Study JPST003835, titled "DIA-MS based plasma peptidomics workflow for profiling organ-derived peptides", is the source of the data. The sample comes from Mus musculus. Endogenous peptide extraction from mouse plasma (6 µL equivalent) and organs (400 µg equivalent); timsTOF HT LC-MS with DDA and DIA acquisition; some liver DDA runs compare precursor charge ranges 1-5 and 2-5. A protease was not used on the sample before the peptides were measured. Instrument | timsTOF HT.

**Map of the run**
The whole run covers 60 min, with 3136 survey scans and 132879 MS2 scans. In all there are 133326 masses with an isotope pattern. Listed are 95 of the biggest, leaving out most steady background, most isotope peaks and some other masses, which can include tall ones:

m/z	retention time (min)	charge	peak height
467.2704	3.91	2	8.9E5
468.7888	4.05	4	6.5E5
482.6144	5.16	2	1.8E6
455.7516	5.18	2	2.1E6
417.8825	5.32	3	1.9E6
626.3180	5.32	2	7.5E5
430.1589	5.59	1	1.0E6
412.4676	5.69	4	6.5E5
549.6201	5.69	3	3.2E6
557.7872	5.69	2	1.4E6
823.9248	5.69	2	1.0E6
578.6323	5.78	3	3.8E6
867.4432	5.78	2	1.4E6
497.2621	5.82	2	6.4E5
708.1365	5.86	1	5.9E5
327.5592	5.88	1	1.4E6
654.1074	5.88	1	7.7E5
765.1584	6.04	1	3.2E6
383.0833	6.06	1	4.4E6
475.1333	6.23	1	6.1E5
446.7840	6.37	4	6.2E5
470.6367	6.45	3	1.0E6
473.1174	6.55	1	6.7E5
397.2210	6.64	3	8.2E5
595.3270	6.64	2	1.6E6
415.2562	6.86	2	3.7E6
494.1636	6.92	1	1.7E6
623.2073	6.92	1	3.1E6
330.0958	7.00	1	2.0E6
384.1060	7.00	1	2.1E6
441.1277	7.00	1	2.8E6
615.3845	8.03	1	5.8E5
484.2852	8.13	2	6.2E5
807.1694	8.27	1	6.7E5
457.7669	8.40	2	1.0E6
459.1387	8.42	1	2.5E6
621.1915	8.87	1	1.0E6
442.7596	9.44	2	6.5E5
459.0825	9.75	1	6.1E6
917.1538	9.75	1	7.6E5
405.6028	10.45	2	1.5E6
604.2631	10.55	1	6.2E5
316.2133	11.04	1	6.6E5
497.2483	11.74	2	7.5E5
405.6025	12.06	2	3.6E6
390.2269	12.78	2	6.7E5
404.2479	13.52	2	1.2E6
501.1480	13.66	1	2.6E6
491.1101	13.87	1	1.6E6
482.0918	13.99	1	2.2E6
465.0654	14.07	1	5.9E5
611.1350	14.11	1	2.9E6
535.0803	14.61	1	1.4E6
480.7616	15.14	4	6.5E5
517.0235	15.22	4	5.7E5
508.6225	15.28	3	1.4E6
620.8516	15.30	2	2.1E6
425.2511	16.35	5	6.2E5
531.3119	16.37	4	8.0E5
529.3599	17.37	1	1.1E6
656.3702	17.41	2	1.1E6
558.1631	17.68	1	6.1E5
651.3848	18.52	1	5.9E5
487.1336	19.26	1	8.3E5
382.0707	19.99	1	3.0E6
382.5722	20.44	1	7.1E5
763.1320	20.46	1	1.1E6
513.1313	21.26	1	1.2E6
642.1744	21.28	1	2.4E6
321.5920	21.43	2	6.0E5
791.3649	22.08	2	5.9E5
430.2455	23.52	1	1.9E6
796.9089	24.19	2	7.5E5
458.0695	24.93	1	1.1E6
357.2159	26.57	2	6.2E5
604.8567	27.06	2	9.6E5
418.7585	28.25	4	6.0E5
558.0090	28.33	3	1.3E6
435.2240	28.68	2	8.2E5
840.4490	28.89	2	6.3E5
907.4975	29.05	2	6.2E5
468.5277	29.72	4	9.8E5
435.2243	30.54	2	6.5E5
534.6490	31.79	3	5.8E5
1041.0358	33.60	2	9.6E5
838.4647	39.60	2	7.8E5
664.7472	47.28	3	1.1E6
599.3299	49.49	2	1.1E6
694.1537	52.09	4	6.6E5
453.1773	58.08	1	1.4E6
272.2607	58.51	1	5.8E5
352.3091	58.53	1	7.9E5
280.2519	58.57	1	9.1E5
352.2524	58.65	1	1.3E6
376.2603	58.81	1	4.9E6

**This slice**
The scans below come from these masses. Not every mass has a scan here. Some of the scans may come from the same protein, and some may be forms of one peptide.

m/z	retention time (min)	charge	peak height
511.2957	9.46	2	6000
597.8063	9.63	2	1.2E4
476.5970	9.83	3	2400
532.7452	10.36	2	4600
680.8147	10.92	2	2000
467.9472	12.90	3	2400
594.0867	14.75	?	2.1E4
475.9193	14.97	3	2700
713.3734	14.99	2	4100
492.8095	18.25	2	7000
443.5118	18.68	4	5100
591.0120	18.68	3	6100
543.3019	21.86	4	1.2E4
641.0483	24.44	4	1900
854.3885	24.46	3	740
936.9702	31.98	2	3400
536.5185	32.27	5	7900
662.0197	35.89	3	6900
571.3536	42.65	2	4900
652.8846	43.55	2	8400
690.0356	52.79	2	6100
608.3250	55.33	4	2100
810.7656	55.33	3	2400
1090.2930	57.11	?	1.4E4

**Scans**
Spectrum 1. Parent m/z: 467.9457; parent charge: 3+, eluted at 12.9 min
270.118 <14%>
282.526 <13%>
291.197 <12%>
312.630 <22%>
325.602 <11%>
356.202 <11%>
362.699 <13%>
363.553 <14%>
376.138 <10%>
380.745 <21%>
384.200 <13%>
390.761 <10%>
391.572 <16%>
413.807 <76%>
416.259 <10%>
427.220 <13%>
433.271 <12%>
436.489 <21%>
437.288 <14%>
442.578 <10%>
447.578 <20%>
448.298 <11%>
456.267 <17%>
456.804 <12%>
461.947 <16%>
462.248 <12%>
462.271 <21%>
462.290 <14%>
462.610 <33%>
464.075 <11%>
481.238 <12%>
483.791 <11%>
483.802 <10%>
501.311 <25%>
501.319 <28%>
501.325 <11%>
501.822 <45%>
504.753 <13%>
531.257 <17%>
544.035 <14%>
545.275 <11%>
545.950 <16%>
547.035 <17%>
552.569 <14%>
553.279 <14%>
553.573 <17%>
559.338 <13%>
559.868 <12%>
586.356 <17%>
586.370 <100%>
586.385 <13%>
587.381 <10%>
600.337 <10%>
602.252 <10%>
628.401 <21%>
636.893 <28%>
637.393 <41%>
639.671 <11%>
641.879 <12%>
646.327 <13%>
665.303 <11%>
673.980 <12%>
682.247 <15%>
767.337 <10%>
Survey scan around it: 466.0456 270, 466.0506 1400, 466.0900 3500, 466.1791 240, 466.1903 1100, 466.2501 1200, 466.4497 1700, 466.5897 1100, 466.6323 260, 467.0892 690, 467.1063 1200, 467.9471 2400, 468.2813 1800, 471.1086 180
Match: ETGLQLSKRTLR
ID confidence: 0.90
Annotated peaks: 380.745 y6++; 437.288 y7++; 461.947 precursor-H2O+++; 462.271 precursor-NH3+++; 462.610 precursor-NH3+++ isotope; 501.311 y8++; 586.370 y10++; 636.893 y11++; 637.393 y11++ isotope

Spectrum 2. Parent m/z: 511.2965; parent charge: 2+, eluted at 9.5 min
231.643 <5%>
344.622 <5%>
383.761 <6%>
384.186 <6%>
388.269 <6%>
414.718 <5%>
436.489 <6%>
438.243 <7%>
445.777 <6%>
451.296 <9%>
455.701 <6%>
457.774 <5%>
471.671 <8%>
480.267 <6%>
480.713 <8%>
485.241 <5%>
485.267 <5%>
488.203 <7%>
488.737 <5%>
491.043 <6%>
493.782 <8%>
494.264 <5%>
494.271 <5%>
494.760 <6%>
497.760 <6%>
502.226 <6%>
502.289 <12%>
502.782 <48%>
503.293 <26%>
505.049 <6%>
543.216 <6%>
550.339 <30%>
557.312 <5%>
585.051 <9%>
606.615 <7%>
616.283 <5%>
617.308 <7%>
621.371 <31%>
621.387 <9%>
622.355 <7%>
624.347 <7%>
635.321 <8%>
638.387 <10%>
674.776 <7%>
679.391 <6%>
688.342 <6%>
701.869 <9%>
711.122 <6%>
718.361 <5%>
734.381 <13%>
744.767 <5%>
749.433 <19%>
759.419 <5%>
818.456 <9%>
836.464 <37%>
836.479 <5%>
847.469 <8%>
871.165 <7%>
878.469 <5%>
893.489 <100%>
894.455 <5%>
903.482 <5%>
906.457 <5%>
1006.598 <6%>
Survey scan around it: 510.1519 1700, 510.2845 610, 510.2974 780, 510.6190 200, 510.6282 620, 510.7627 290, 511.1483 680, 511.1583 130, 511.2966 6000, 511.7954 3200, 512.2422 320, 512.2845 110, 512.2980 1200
Match: KGSQAYVLR
ID confidence: 0.99
Annotated peaks: 384.186 b4-NH3; 438.243 y8-H2O++; 502.289 precursor-H2O++; 502.782 precursor-NH3++; 550.339 y4; 617.308 b6-H2O; 621.371 y5; 635.321 b6; 734.381 b7; 749.433 y6; 818.456 y7-H2O; 836.464 y7; 847.469 b8; 893.489 y8

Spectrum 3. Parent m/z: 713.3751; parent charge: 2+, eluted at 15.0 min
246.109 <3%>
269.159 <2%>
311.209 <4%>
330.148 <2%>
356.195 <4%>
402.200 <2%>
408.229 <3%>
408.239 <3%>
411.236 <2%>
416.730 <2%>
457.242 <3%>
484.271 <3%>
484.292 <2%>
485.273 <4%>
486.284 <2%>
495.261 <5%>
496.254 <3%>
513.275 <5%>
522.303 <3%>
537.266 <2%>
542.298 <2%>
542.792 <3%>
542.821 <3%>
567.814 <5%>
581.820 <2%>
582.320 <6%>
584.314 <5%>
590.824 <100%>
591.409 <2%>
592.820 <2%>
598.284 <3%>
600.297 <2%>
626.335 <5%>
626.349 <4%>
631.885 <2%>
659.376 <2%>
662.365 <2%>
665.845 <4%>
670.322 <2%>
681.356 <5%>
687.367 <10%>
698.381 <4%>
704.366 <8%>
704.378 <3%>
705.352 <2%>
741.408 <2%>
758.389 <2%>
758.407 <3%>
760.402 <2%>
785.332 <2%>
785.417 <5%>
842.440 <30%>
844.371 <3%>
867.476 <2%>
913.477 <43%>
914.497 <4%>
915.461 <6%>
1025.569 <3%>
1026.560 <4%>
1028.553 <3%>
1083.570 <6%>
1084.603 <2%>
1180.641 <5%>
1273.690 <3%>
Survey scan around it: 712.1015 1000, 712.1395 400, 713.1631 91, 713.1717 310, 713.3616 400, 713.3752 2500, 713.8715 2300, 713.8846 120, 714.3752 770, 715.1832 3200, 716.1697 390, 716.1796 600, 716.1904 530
Match: SSAPGIAGSDVKSLH
ID confidence: 0.99
Annotated peaks: 246.109 b3; 269.159 y2; 356.195 y3; 457.242 y9++; 484.292 y4; 485.273 a6; 495.261 b6-H2O; 513.275 b6; 542.298 y11++; 581.820 y12-H2O++; 584.314 b7; 590.824 y12++; 626.335 y13++; 681.356 y6-NH3; 698.381 y6; 704.366 precursor-H2O++; 785.417 y7; 842.440 y8; 913.477 y9; 1026.560 y10; 1083.570 y11; 1180.641 y12

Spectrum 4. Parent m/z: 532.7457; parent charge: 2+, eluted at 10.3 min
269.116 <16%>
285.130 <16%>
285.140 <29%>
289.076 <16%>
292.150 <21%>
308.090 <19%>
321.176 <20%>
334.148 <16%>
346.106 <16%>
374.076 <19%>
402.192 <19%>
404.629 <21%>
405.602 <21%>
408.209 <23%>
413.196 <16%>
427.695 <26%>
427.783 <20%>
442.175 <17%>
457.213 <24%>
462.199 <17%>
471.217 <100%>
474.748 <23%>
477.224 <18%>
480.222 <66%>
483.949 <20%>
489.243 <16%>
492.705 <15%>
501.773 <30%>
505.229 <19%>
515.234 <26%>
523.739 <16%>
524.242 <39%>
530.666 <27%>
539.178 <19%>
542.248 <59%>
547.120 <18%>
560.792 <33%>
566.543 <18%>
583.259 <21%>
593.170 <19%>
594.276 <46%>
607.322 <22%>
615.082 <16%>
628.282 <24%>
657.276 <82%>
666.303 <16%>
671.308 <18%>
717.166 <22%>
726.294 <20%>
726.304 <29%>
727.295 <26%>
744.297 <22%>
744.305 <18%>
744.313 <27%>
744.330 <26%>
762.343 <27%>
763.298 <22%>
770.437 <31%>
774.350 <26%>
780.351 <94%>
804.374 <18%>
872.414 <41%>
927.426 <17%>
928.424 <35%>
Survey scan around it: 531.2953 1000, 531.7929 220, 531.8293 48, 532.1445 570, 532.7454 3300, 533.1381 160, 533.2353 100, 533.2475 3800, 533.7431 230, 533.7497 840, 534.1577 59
Match: HFWADSKSS
ID confidence: 0.99
Annotated peaks: 285.130 b2; 321.176 y3; 408.209 y4; 427.695 b7-H2O++; 471.217 b3; 480.222 b8++; 505.229 y5-H2O; 523.739 precursor-H2O++; 524.242 b4-H2O; 542.248 b4; 594.276 y6; 657.276 b5; 726.304 b6-H2O; 744.313 b6; 762.343 y7-H2O; 780.351 y7; 872.414 b7; 927.426 y8

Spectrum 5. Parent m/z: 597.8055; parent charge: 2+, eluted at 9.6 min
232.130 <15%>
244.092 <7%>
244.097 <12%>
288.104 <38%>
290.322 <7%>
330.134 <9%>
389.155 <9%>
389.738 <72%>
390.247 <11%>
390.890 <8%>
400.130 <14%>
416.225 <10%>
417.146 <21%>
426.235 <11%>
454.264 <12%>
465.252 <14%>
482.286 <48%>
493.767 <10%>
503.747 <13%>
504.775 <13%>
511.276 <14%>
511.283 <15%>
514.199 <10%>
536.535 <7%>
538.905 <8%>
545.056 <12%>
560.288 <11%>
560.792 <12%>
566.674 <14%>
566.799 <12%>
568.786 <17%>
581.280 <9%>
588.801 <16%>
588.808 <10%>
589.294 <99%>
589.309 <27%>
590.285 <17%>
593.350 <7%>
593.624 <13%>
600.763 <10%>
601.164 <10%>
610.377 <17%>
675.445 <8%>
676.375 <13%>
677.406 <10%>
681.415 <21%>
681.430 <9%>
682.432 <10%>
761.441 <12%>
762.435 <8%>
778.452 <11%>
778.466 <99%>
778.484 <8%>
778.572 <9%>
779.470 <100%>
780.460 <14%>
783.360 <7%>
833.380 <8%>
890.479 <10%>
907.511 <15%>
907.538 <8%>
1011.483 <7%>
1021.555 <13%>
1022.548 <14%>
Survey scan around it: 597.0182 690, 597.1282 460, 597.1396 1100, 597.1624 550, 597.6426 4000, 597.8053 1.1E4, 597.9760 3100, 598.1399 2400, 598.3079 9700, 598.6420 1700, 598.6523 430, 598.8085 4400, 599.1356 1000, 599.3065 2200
Match: (+42.01)-MNEPAKHRLG
ID confidence: 0.99
Annotated peaks: 244.092 NE internal; 288.104 b2; 389.155 a3; 389.738 y7++; 417.146 b3; 426.235 EPAK internal; 454.264 y8++; 465.252 y4-NH3; 482.286 y4; 503.747 b8++; 511.283 y9++; 514.199 b4; 560.288 b9++; 560.792 b9++ isotope; 588.801 precursor-H2O++; 589.294 precursor-NH3++; 593.350 y5-NH3; 610.377 y5; 681.415 y6; 761.441 y7-NH3; 778.466 y7; 779.470 y7 isotope; 890.479 y8-NH3; 907.511 y8; 1021.555 y9

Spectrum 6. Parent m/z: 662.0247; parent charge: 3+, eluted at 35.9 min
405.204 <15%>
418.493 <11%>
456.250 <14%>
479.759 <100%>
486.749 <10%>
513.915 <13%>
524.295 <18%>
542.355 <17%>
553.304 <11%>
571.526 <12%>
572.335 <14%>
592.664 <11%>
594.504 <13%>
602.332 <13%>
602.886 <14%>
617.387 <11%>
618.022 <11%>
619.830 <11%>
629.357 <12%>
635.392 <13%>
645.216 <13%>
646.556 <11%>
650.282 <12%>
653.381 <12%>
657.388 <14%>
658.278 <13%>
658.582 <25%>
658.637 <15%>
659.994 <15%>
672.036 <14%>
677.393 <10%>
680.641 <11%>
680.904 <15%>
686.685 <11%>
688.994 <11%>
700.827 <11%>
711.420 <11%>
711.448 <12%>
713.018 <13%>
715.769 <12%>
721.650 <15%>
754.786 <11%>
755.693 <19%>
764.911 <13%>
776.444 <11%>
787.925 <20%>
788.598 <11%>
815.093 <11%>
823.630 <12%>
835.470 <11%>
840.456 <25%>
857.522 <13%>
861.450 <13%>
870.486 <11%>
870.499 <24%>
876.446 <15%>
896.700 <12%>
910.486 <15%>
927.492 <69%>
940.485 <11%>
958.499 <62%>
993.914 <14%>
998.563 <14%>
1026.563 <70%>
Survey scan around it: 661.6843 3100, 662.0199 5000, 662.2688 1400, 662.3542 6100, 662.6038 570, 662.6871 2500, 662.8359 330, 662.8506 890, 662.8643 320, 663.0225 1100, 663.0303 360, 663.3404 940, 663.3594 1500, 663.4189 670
Match: DEAAARLLSVPFEKHSTL
ID confidence: 0.90
Annotated peaks: 479.759 y8++; 553.304 b11-H2O++; 629.357 y11++; 840.456 b8; 861.450 y7; 870.499 y16++; 876.446 b16++; 927.492 b9; 940.485 y8-H2O; 958.499 y8; 998.563 a10; 1026.563 b10

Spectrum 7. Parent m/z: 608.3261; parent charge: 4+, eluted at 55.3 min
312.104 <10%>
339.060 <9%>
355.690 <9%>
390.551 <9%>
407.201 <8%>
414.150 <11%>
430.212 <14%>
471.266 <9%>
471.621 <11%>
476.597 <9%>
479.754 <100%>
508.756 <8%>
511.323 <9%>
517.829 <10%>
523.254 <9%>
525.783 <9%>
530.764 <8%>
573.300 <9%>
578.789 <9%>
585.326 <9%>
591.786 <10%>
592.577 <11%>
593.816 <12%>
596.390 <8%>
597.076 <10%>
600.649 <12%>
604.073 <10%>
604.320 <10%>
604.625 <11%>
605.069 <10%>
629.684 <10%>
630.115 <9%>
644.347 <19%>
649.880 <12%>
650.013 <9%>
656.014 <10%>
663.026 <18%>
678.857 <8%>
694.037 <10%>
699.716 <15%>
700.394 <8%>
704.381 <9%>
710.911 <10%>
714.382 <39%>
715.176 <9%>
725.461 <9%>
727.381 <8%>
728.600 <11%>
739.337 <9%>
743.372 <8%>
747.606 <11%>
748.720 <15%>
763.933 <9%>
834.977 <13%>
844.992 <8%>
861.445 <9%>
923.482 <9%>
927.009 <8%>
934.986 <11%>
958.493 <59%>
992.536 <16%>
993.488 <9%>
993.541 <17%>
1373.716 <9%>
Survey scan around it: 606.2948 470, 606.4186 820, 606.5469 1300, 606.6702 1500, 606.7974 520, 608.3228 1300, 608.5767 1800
Relative to scan 6, the neutral mass is about 446.22 Da heavier. Recurring here: that scan's y7, y8 and y8++. Moved by the same mass: scan 6's b9 to 1373.716 (b12 here).
Match: WFLDEAAARLLSVPFEKHSTL
ID confidence: 0.99
Annotated peaks: 479.754 y8++; 530.764 b9++; 578.789 b10-NH3++; 585.326 y5; 604.073 precursor-NH3++++; 604.320 precursor-NH3++++ isotope; 678.857 b12-NH3++; 699.716 y19+++; 704.381 b18+++; 714.382 y6; 763.933 y13++; 834.977 y15++; 861.445 y7; 923.482 b16++; 958.493 y8; 992.536 y18++; 1373.716 b12

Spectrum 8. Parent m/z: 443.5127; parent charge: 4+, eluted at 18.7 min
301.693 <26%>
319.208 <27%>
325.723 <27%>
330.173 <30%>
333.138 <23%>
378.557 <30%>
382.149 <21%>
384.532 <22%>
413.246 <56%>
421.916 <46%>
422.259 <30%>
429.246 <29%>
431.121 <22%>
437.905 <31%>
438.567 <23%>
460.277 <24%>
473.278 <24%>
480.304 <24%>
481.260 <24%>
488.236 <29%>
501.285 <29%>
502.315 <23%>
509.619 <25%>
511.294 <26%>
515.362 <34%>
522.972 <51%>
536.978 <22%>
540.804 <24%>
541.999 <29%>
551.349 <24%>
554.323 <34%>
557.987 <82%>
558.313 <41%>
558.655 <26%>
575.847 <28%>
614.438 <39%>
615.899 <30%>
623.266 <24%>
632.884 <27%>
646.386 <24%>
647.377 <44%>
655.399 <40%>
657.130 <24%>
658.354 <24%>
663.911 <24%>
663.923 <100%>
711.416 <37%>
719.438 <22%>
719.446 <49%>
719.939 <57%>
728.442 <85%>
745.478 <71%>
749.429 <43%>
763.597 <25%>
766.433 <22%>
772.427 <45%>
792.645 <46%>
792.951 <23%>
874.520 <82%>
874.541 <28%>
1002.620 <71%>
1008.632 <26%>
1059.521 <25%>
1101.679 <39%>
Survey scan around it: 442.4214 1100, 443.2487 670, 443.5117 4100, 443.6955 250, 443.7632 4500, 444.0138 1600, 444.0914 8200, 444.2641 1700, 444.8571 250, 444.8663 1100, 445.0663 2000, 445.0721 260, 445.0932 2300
Match: VSEEPKVKEMVRVLK
ID confidence: 0.99
Annotated peaks: 429.246 y7-NH3++; 515.362 y4; 551.349 y9++; 557.987 y14+++; 614.438 y5; 655.399 y11-NH3++; 663.923 y11++; 719.438 y12-H2O++; 719.939 y12-NH3++; 728.442 y12++; 745.478 y6; 792.951 y13++; 874.520 y7; 1002.620 y8; 1101.679 y9

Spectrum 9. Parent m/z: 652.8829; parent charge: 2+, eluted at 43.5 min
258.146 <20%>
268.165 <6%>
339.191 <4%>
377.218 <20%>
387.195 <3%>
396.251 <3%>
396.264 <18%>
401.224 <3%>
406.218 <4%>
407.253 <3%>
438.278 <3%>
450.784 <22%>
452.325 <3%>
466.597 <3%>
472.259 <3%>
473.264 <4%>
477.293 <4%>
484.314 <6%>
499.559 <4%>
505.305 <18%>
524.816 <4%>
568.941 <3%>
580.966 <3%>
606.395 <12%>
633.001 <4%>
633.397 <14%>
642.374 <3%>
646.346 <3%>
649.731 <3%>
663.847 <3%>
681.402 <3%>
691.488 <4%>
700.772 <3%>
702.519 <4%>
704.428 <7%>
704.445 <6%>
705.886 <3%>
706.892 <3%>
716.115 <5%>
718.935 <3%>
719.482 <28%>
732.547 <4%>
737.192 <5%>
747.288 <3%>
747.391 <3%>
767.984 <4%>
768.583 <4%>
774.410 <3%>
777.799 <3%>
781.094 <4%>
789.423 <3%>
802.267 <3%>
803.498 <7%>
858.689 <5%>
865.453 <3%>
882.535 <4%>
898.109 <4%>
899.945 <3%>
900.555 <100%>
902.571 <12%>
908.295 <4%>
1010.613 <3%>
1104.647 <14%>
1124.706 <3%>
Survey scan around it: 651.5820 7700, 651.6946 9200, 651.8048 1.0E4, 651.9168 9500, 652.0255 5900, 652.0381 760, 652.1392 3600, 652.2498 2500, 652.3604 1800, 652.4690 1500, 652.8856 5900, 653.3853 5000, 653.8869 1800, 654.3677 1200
Match: SIGFPVAKPLLY
ID confidence: 0.99
Annotated peaks: 258.146 b3; 268.165 PVA internal; 387.195 b4-H2O; 450.784 y8++; 452.325 KPLL internal; 505.305 y4; 606.395 PVAKPL internal; 633.397 y5; 704.428 y6; 803.498 y7; 900.555 y8; 1010.613 b10; 1104.647 y10

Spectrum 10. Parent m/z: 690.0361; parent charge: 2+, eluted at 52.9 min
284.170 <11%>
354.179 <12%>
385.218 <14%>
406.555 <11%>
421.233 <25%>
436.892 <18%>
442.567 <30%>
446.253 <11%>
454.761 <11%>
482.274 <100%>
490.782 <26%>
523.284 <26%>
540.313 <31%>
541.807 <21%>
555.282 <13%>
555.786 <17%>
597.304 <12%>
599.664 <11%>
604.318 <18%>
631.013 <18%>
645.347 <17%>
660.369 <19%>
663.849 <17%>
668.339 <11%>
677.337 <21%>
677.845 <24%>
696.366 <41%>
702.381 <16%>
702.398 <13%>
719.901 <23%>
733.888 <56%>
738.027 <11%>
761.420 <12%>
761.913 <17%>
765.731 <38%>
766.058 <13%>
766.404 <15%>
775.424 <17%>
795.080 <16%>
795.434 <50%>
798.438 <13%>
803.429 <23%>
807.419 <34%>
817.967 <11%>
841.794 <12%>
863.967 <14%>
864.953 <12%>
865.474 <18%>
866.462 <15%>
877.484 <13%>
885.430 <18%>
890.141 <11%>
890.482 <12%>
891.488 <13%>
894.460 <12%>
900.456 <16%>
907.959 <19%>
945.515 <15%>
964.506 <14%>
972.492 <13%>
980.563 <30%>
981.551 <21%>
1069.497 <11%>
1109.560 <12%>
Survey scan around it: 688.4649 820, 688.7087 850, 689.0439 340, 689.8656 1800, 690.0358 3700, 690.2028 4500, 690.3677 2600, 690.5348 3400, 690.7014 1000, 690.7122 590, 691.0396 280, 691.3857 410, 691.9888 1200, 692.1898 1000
Match: unknown

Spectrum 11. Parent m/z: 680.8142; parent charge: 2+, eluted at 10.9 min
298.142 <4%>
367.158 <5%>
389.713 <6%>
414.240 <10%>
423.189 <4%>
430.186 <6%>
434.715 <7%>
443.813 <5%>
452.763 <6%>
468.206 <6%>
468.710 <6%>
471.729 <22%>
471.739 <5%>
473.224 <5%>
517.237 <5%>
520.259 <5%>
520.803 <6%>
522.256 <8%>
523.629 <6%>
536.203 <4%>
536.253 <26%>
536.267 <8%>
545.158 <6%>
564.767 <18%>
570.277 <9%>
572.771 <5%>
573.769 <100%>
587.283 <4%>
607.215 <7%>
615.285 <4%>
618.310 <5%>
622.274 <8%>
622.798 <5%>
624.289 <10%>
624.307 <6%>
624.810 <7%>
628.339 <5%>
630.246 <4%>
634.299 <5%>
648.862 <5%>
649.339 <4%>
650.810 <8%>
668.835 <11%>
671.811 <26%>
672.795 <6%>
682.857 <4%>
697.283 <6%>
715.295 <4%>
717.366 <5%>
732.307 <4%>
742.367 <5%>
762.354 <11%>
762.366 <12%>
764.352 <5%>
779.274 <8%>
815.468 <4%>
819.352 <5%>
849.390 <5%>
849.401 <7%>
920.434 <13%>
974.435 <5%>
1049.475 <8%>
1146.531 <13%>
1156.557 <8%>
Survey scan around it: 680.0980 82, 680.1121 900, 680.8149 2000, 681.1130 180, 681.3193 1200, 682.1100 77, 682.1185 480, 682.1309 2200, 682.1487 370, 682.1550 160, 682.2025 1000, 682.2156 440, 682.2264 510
Match: (+42.01)-ATPEASGSGEKVEG
ID confidence: 0.99
Annotated peaks: 298.142 PEA internal; 414.240 y4-H2O; 423.189 b4-H2O; 564.767 y12-H2O++; 573.769 y12++; 615.285 y13-H2O++; 618.310 y6; 624.289 y13++; 634.299 b13-H2O++; 671.811 precursor-H2O++; 762.366 y8; 849.390 y9; 920.434 y10; 1049.475 y11; 1146.531 y12; 1156.557 b12

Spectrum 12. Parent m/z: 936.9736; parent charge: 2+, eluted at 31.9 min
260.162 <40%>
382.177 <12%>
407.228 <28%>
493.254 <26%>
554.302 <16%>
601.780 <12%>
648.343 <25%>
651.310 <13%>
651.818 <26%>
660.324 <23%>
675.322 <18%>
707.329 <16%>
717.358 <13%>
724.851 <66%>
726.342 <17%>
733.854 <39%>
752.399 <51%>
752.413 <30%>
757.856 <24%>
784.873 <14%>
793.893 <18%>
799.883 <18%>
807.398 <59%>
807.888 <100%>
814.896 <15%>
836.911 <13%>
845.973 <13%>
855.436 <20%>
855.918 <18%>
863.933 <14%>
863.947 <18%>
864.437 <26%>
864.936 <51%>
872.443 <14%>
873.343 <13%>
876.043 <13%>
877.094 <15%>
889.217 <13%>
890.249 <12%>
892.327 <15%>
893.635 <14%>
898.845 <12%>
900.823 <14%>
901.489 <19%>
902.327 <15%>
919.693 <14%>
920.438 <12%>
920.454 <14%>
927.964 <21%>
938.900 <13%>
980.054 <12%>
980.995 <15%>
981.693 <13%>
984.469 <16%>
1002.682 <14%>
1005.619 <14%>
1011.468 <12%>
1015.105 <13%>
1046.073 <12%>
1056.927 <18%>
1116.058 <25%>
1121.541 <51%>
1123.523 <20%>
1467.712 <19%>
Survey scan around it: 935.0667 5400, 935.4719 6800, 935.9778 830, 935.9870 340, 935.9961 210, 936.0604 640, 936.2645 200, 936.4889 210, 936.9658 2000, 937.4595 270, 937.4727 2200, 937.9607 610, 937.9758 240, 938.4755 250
Match: VTQYRSGQSNPTFFLQ
ID confidence: 0.99
Annotated peaks: 260.162 y2; 407.228 y3; 554.302 y4; 648.343 b5; 651.310 b12-H2O++; 651.818 b12-NH3++; 660.324 b12++; 717.358 b6-H2O; 724.851 b13-H2O++; 733.854 b13++; 752.399 y6; 807.398 b14++; 836.911 y14++; 863.933 b15++; 864.437 b15++ isotope; 864.936 b15++ 2nd isotope; 920.454 b8; 927.964 precursor-H2O++; 1121.541 b10

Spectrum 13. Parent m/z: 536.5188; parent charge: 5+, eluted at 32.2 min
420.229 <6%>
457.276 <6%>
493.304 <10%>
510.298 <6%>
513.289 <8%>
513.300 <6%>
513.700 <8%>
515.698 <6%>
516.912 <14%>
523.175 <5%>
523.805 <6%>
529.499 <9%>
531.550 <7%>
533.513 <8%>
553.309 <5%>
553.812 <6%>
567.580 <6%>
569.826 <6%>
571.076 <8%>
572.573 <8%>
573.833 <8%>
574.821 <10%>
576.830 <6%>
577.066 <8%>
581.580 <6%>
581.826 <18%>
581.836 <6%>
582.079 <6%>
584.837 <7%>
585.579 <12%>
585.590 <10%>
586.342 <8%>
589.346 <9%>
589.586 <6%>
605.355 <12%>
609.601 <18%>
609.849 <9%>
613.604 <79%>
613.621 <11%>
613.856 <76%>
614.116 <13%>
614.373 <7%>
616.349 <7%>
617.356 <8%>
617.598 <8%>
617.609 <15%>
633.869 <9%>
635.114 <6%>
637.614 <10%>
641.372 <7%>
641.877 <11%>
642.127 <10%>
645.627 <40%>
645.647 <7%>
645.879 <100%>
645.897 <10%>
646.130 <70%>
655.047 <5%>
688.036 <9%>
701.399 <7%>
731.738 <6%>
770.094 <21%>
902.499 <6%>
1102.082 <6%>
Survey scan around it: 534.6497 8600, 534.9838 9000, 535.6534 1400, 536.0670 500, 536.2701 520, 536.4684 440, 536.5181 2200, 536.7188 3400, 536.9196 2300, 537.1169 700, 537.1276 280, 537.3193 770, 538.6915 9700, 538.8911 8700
Match: VKKGFRAAFRFQKELERWRLL
ID confidence: 0.60
Annotated peaks: 493.304 y7++; 645.879 b11-H2O++; 655.047 y15+++; 902.499 y13-NH3++

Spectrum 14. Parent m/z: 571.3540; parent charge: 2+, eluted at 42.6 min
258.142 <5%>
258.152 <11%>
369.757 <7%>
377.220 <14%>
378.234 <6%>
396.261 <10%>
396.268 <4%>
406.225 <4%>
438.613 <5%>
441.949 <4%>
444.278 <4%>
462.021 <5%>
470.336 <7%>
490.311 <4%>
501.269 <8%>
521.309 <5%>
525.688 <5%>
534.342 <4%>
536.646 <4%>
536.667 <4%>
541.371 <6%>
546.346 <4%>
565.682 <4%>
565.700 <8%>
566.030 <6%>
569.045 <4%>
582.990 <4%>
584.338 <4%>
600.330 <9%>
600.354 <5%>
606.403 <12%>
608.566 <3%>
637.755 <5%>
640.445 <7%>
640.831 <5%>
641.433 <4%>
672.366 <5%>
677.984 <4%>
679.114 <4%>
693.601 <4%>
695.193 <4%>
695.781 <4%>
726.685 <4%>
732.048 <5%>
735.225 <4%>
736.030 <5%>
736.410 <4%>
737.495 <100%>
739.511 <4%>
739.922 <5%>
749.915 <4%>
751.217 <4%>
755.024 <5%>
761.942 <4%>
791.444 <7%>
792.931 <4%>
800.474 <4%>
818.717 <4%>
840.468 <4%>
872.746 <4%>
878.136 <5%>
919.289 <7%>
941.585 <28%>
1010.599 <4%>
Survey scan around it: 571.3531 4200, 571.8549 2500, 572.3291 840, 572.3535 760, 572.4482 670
Compared with scan 9, the neutral mass is about 163.06 Da lighter. Shared peaks include that scan's b3 and b10. Shifted by that mass: scan 9's y5 to 470.336 (y4 here), y6 to 541.371 (y5 here), y7 to 640.445 (y6 here), y8 to 737.495 (y7 here), y10 to 941.585 (y9 here).
Match: SIGFPVAKPLL
ID confidence: 0.99
Annotated peaks: 258.142 b3; 396.261 PVAK internal; 470.336 y4; 541.371 y5; 606.403 PVAKPL internal; 640.445 y6; 672.366 b7; 737.495 y7; 800.474 b8; 941.585 y9; 1010.599 b10

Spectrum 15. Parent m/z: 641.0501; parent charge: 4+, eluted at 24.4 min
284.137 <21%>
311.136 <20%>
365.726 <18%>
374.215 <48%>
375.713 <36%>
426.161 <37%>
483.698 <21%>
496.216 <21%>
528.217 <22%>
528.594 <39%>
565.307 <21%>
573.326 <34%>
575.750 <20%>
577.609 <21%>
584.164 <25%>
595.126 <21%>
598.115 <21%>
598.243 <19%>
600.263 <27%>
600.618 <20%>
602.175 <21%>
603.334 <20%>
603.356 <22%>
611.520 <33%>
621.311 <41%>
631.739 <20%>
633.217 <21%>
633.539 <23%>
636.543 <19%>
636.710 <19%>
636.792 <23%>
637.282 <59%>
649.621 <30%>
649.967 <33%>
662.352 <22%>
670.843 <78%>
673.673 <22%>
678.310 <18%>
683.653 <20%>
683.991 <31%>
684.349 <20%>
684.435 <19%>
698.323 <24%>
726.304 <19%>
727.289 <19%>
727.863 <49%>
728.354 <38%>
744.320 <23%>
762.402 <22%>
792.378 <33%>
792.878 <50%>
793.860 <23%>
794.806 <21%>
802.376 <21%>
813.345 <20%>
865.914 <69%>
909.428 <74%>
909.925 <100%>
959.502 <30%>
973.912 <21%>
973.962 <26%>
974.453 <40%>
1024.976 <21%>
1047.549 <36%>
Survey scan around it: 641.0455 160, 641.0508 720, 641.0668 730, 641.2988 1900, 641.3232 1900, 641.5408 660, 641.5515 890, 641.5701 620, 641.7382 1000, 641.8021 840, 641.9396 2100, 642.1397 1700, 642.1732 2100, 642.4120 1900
Match: QAGADATESFEDVGHSPDAREMLK
ID confidence: 0.90
Annotated peaks: 311.136 b4-NH3; 374.215 y6++; 426.161 b5-NH3; 496.216 b6-H2O; 528.594 y14+++; 577.609 y15+++; 598.243 b7-NH3; 636.543 precursor-H2O++++; 636.792 precursor-NH3++++; 726.304 b8-H2O; 727.289 b8-NH3; 727.863 y13++; 744.320 b8; 792.378 y14++; 792.878 y14++ isotope; 813.345 b9-H2O; 865.914 y15++; 909.428 y16++; 909.925 y16++ isotope; 959.502 y8; 973.962 y17++

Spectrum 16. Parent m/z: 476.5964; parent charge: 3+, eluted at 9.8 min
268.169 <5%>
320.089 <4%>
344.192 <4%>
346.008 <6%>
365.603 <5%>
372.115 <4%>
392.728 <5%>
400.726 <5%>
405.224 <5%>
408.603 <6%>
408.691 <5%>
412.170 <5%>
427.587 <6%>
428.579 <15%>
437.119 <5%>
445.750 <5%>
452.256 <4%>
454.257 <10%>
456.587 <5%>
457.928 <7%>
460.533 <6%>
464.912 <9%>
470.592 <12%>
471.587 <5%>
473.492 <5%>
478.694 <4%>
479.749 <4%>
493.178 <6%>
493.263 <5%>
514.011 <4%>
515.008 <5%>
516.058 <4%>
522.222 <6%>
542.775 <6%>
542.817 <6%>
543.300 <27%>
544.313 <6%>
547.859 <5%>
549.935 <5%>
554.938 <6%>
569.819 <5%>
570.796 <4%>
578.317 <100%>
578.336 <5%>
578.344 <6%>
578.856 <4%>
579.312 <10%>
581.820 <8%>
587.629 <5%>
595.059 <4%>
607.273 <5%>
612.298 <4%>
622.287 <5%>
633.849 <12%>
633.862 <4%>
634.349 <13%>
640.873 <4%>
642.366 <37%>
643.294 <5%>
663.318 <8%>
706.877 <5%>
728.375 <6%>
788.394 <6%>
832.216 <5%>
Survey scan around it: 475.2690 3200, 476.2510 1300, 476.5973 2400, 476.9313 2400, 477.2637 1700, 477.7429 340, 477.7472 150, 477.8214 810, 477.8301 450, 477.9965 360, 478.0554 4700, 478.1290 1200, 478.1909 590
Match: GSKAVTRHWRVM
ID confidence: 0.99
Annotated peaks: 344.192 b4; 405.224 y3; 428.579 y10+++; 470.592 precursor-H2O+++; 493.263 y7++; 544.313 b6; 578.317 y9++; 581.820 b10-NH3++; 633.849 y10-NH3++; 634.349 y10-NH3++ isotope; 642.366 y10++; 728.375 y5

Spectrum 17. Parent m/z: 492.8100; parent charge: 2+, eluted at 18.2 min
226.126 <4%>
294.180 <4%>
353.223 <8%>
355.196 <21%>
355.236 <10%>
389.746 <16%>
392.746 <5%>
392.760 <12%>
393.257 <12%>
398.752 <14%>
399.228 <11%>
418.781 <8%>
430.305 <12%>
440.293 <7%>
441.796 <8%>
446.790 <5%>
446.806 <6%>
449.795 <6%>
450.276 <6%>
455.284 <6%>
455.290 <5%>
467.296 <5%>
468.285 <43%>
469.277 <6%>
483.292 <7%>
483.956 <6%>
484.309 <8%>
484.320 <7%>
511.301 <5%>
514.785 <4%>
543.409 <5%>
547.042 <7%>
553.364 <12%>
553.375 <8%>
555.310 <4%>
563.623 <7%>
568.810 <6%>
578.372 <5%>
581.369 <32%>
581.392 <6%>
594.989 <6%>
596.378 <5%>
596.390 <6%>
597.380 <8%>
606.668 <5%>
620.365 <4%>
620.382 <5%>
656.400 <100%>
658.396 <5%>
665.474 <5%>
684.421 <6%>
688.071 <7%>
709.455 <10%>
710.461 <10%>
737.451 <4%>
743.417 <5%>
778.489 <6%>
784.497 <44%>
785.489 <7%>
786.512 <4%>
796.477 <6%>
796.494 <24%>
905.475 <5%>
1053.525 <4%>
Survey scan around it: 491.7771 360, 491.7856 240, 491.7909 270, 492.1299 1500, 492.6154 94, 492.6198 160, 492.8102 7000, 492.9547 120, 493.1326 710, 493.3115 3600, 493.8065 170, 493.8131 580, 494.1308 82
Match: SLKPEKLLG
ID confidence: 0.99
Annotated peaks: 355.196 KPE internal; 389.746 b7-H2O++; 392.746 y7++; 398.752 b7++; 430.305 y4; 440.293 y8-H2O++; 455.290 b8++; 468.285 LKPE internal; 483.292 KPEK internal; 555.310 b5; 581.369 PEKLL internal; 656.400 y6; 778.489 b7-H2O; 784.497 y7; 796.494 b7

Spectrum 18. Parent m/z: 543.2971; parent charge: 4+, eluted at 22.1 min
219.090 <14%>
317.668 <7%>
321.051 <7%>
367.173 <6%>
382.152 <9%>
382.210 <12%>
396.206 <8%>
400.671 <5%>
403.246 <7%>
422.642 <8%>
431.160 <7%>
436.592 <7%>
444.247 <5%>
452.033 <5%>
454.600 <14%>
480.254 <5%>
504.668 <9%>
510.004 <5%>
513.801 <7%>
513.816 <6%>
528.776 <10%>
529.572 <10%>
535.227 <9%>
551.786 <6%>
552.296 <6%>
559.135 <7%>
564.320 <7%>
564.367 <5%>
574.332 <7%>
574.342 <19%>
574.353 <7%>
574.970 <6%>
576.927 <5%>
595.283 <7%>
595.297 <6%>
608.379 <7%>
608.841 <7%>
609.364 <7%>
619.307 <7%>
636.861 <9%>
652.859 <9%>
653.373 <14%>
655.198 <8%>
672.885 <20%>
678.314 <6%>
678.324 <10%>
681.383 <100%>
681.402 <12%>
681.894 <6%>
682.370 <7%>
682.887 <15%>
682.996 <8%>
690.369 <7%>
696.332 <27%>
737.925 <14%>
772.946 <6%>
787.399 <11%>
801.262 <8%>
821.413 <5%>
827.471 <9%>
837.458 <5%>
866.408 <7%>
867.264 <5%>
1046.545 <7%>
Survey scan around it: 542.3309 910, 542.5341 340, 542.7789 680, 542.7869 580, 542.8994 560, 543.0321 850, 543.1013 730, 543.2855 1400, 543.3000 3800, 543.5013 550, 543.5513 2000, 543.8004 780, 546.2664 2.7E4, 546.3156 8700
Match: AAHSIDTLGSASARKEIAMIK
ID confidence: 0.90
Annotated peaks: 367.173 b4; 396.206 b8-H2O++; 480.254 b5; 564.320 y16+++; 595.283 b6; 609.364 y11++; 678.324 b7-H2O; 681.383 y13++; 696.332 b7; 737.925 y14++; 837.458 y16-NH3++

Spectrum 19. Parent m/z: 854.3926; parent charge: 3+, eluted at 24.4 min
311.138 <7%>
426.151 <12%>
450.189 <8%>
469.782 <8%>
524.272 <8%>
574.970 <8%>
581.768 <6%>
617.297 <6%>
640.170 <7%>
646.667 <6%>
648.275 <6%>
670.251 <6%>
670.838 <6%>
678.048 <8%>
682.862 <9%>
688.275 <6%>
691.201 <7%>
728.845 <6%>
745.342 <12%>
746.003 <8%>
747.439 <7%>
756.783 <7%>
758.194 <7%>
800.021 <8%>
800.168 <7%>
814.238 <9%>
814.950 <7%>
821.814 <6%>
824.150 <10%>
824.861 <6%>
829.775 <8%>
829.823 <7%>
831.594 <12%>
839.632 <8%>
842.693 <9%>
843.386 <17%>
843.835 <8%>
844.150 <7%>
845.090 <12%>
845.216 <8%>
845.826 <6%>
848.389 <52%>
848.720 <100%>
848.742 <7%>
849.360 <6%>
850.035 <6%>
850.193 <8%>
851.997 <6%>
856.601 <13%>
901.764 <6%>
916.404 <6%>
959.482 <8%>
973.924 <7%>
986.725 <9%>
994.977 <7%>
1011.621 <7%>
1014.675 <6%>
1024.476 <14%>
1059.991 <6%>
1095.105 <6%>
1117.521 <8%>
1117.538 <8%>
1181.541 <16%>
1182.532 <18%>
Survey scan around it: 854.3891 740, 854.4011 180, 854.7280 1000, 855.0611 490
Match: QAGADATESFEDVGHSPDAREMLK
ID confidence: 0.60
Annotated peaks: 311.138 b4-NH3; 848.389 precursor-H2O+++; 848.720 precursor-NH3+++; 959.482 y8; 1024.476 y18++; 1059.991 y19++; 1117.521 y20++; 1181.541 y22++

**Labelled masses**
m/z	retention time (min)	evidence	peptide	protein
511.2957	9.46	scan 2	KGSQAYVLR	Acad11
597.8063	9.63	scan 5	(+42.01)-MNEPAKHRLG	Adipor2
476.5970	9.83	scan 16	GSKAVTRHWRVM	Mrpl10
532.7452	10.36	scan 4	HFWADSKSS	Cyb5b
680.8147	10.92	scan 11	(+42.01)-ATPEASGSGEKVEG	Cyb5b
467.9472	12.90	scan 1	ETGLQLSKRTLR	Acad11
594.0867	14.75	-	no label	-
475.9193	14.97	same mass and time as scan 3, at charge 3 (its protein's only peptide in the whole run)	SSAPGIAGSDVKSLH	Gfm2 (rests on one peptide)
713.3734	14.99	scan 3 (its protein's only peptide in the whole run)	SSAPGIAGSDVKSLH	Gfm2 (rests on one peptide)
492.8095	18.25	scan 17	SLKPEKLLG	Baat
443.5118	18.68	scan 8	VSEEPKVKEMVRVLK	Mrpl10
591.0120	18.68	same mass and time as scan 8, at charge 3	VSEEPKVKEMVRVLK	Mrpl10
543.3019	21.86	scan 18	AAHSIDTLGSASARKEIAMIK	Acad11
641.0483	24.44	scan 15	QAGADATESFEDVGHSPDAREMLK	Cyb5b
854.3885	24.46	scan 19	QAGADATESFEDVGHSPDAREMLK (uncertain)	Cyb5b, if the peptide is right
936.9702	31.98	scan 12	VTQYRSGQSNPTFFLQ	Acad11
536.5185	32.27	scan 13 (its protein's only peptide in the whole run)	VKKGFRAAFRFQKELERWRLL (uncertain)	Mrpl44, if the peptide is right (rests on one peptide)
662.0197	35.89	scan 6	DEAAARLLSVPFEKHSTL	Pgls
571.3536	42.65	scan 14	SIGFPVAKPLL	Acad11
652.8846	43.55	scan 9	SIGFPVAKPLLY	Acad11
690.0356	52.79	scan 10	no label	-
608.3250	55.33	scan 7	WFLDEAAARLLSVPFEKHSTL	Pgls
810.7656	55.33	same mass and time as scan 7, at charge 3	WFLDEAAARLLSVPFEKHSTL	Pgls
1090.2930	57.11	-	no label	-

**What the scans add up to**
- Scans 1, 2, 9, 12, 14 and 18: 6 peptides of Acyl-CoA dehydrogenase family member 11 (Acad11, Q80XL6). These scans cover residues 44-68, 94-105, 348-359 and 690-710 of its 779 residues.
- Scans 4, 11 and 15: 3 peptides of Cytochrome b5 type B (Cyb5b, Q9CQX2). These scans cover residues 2-15, 65-88 and 138-146 of its 146 residues. Scan 19 may belong here too.
- Scans 6 and 7: 2 peptides of 6-phosphogluconolactonase (Pgls, Q9CQ60). These scans cover residues 237-257 of its 257 residues.
- Scans 8 and 16: 2 peptides of Large ribosomal subunit protein uL10m (Mrpl10, Q3TBW2). These scans cover residues 29-40 and 155-169 of its 262 residues.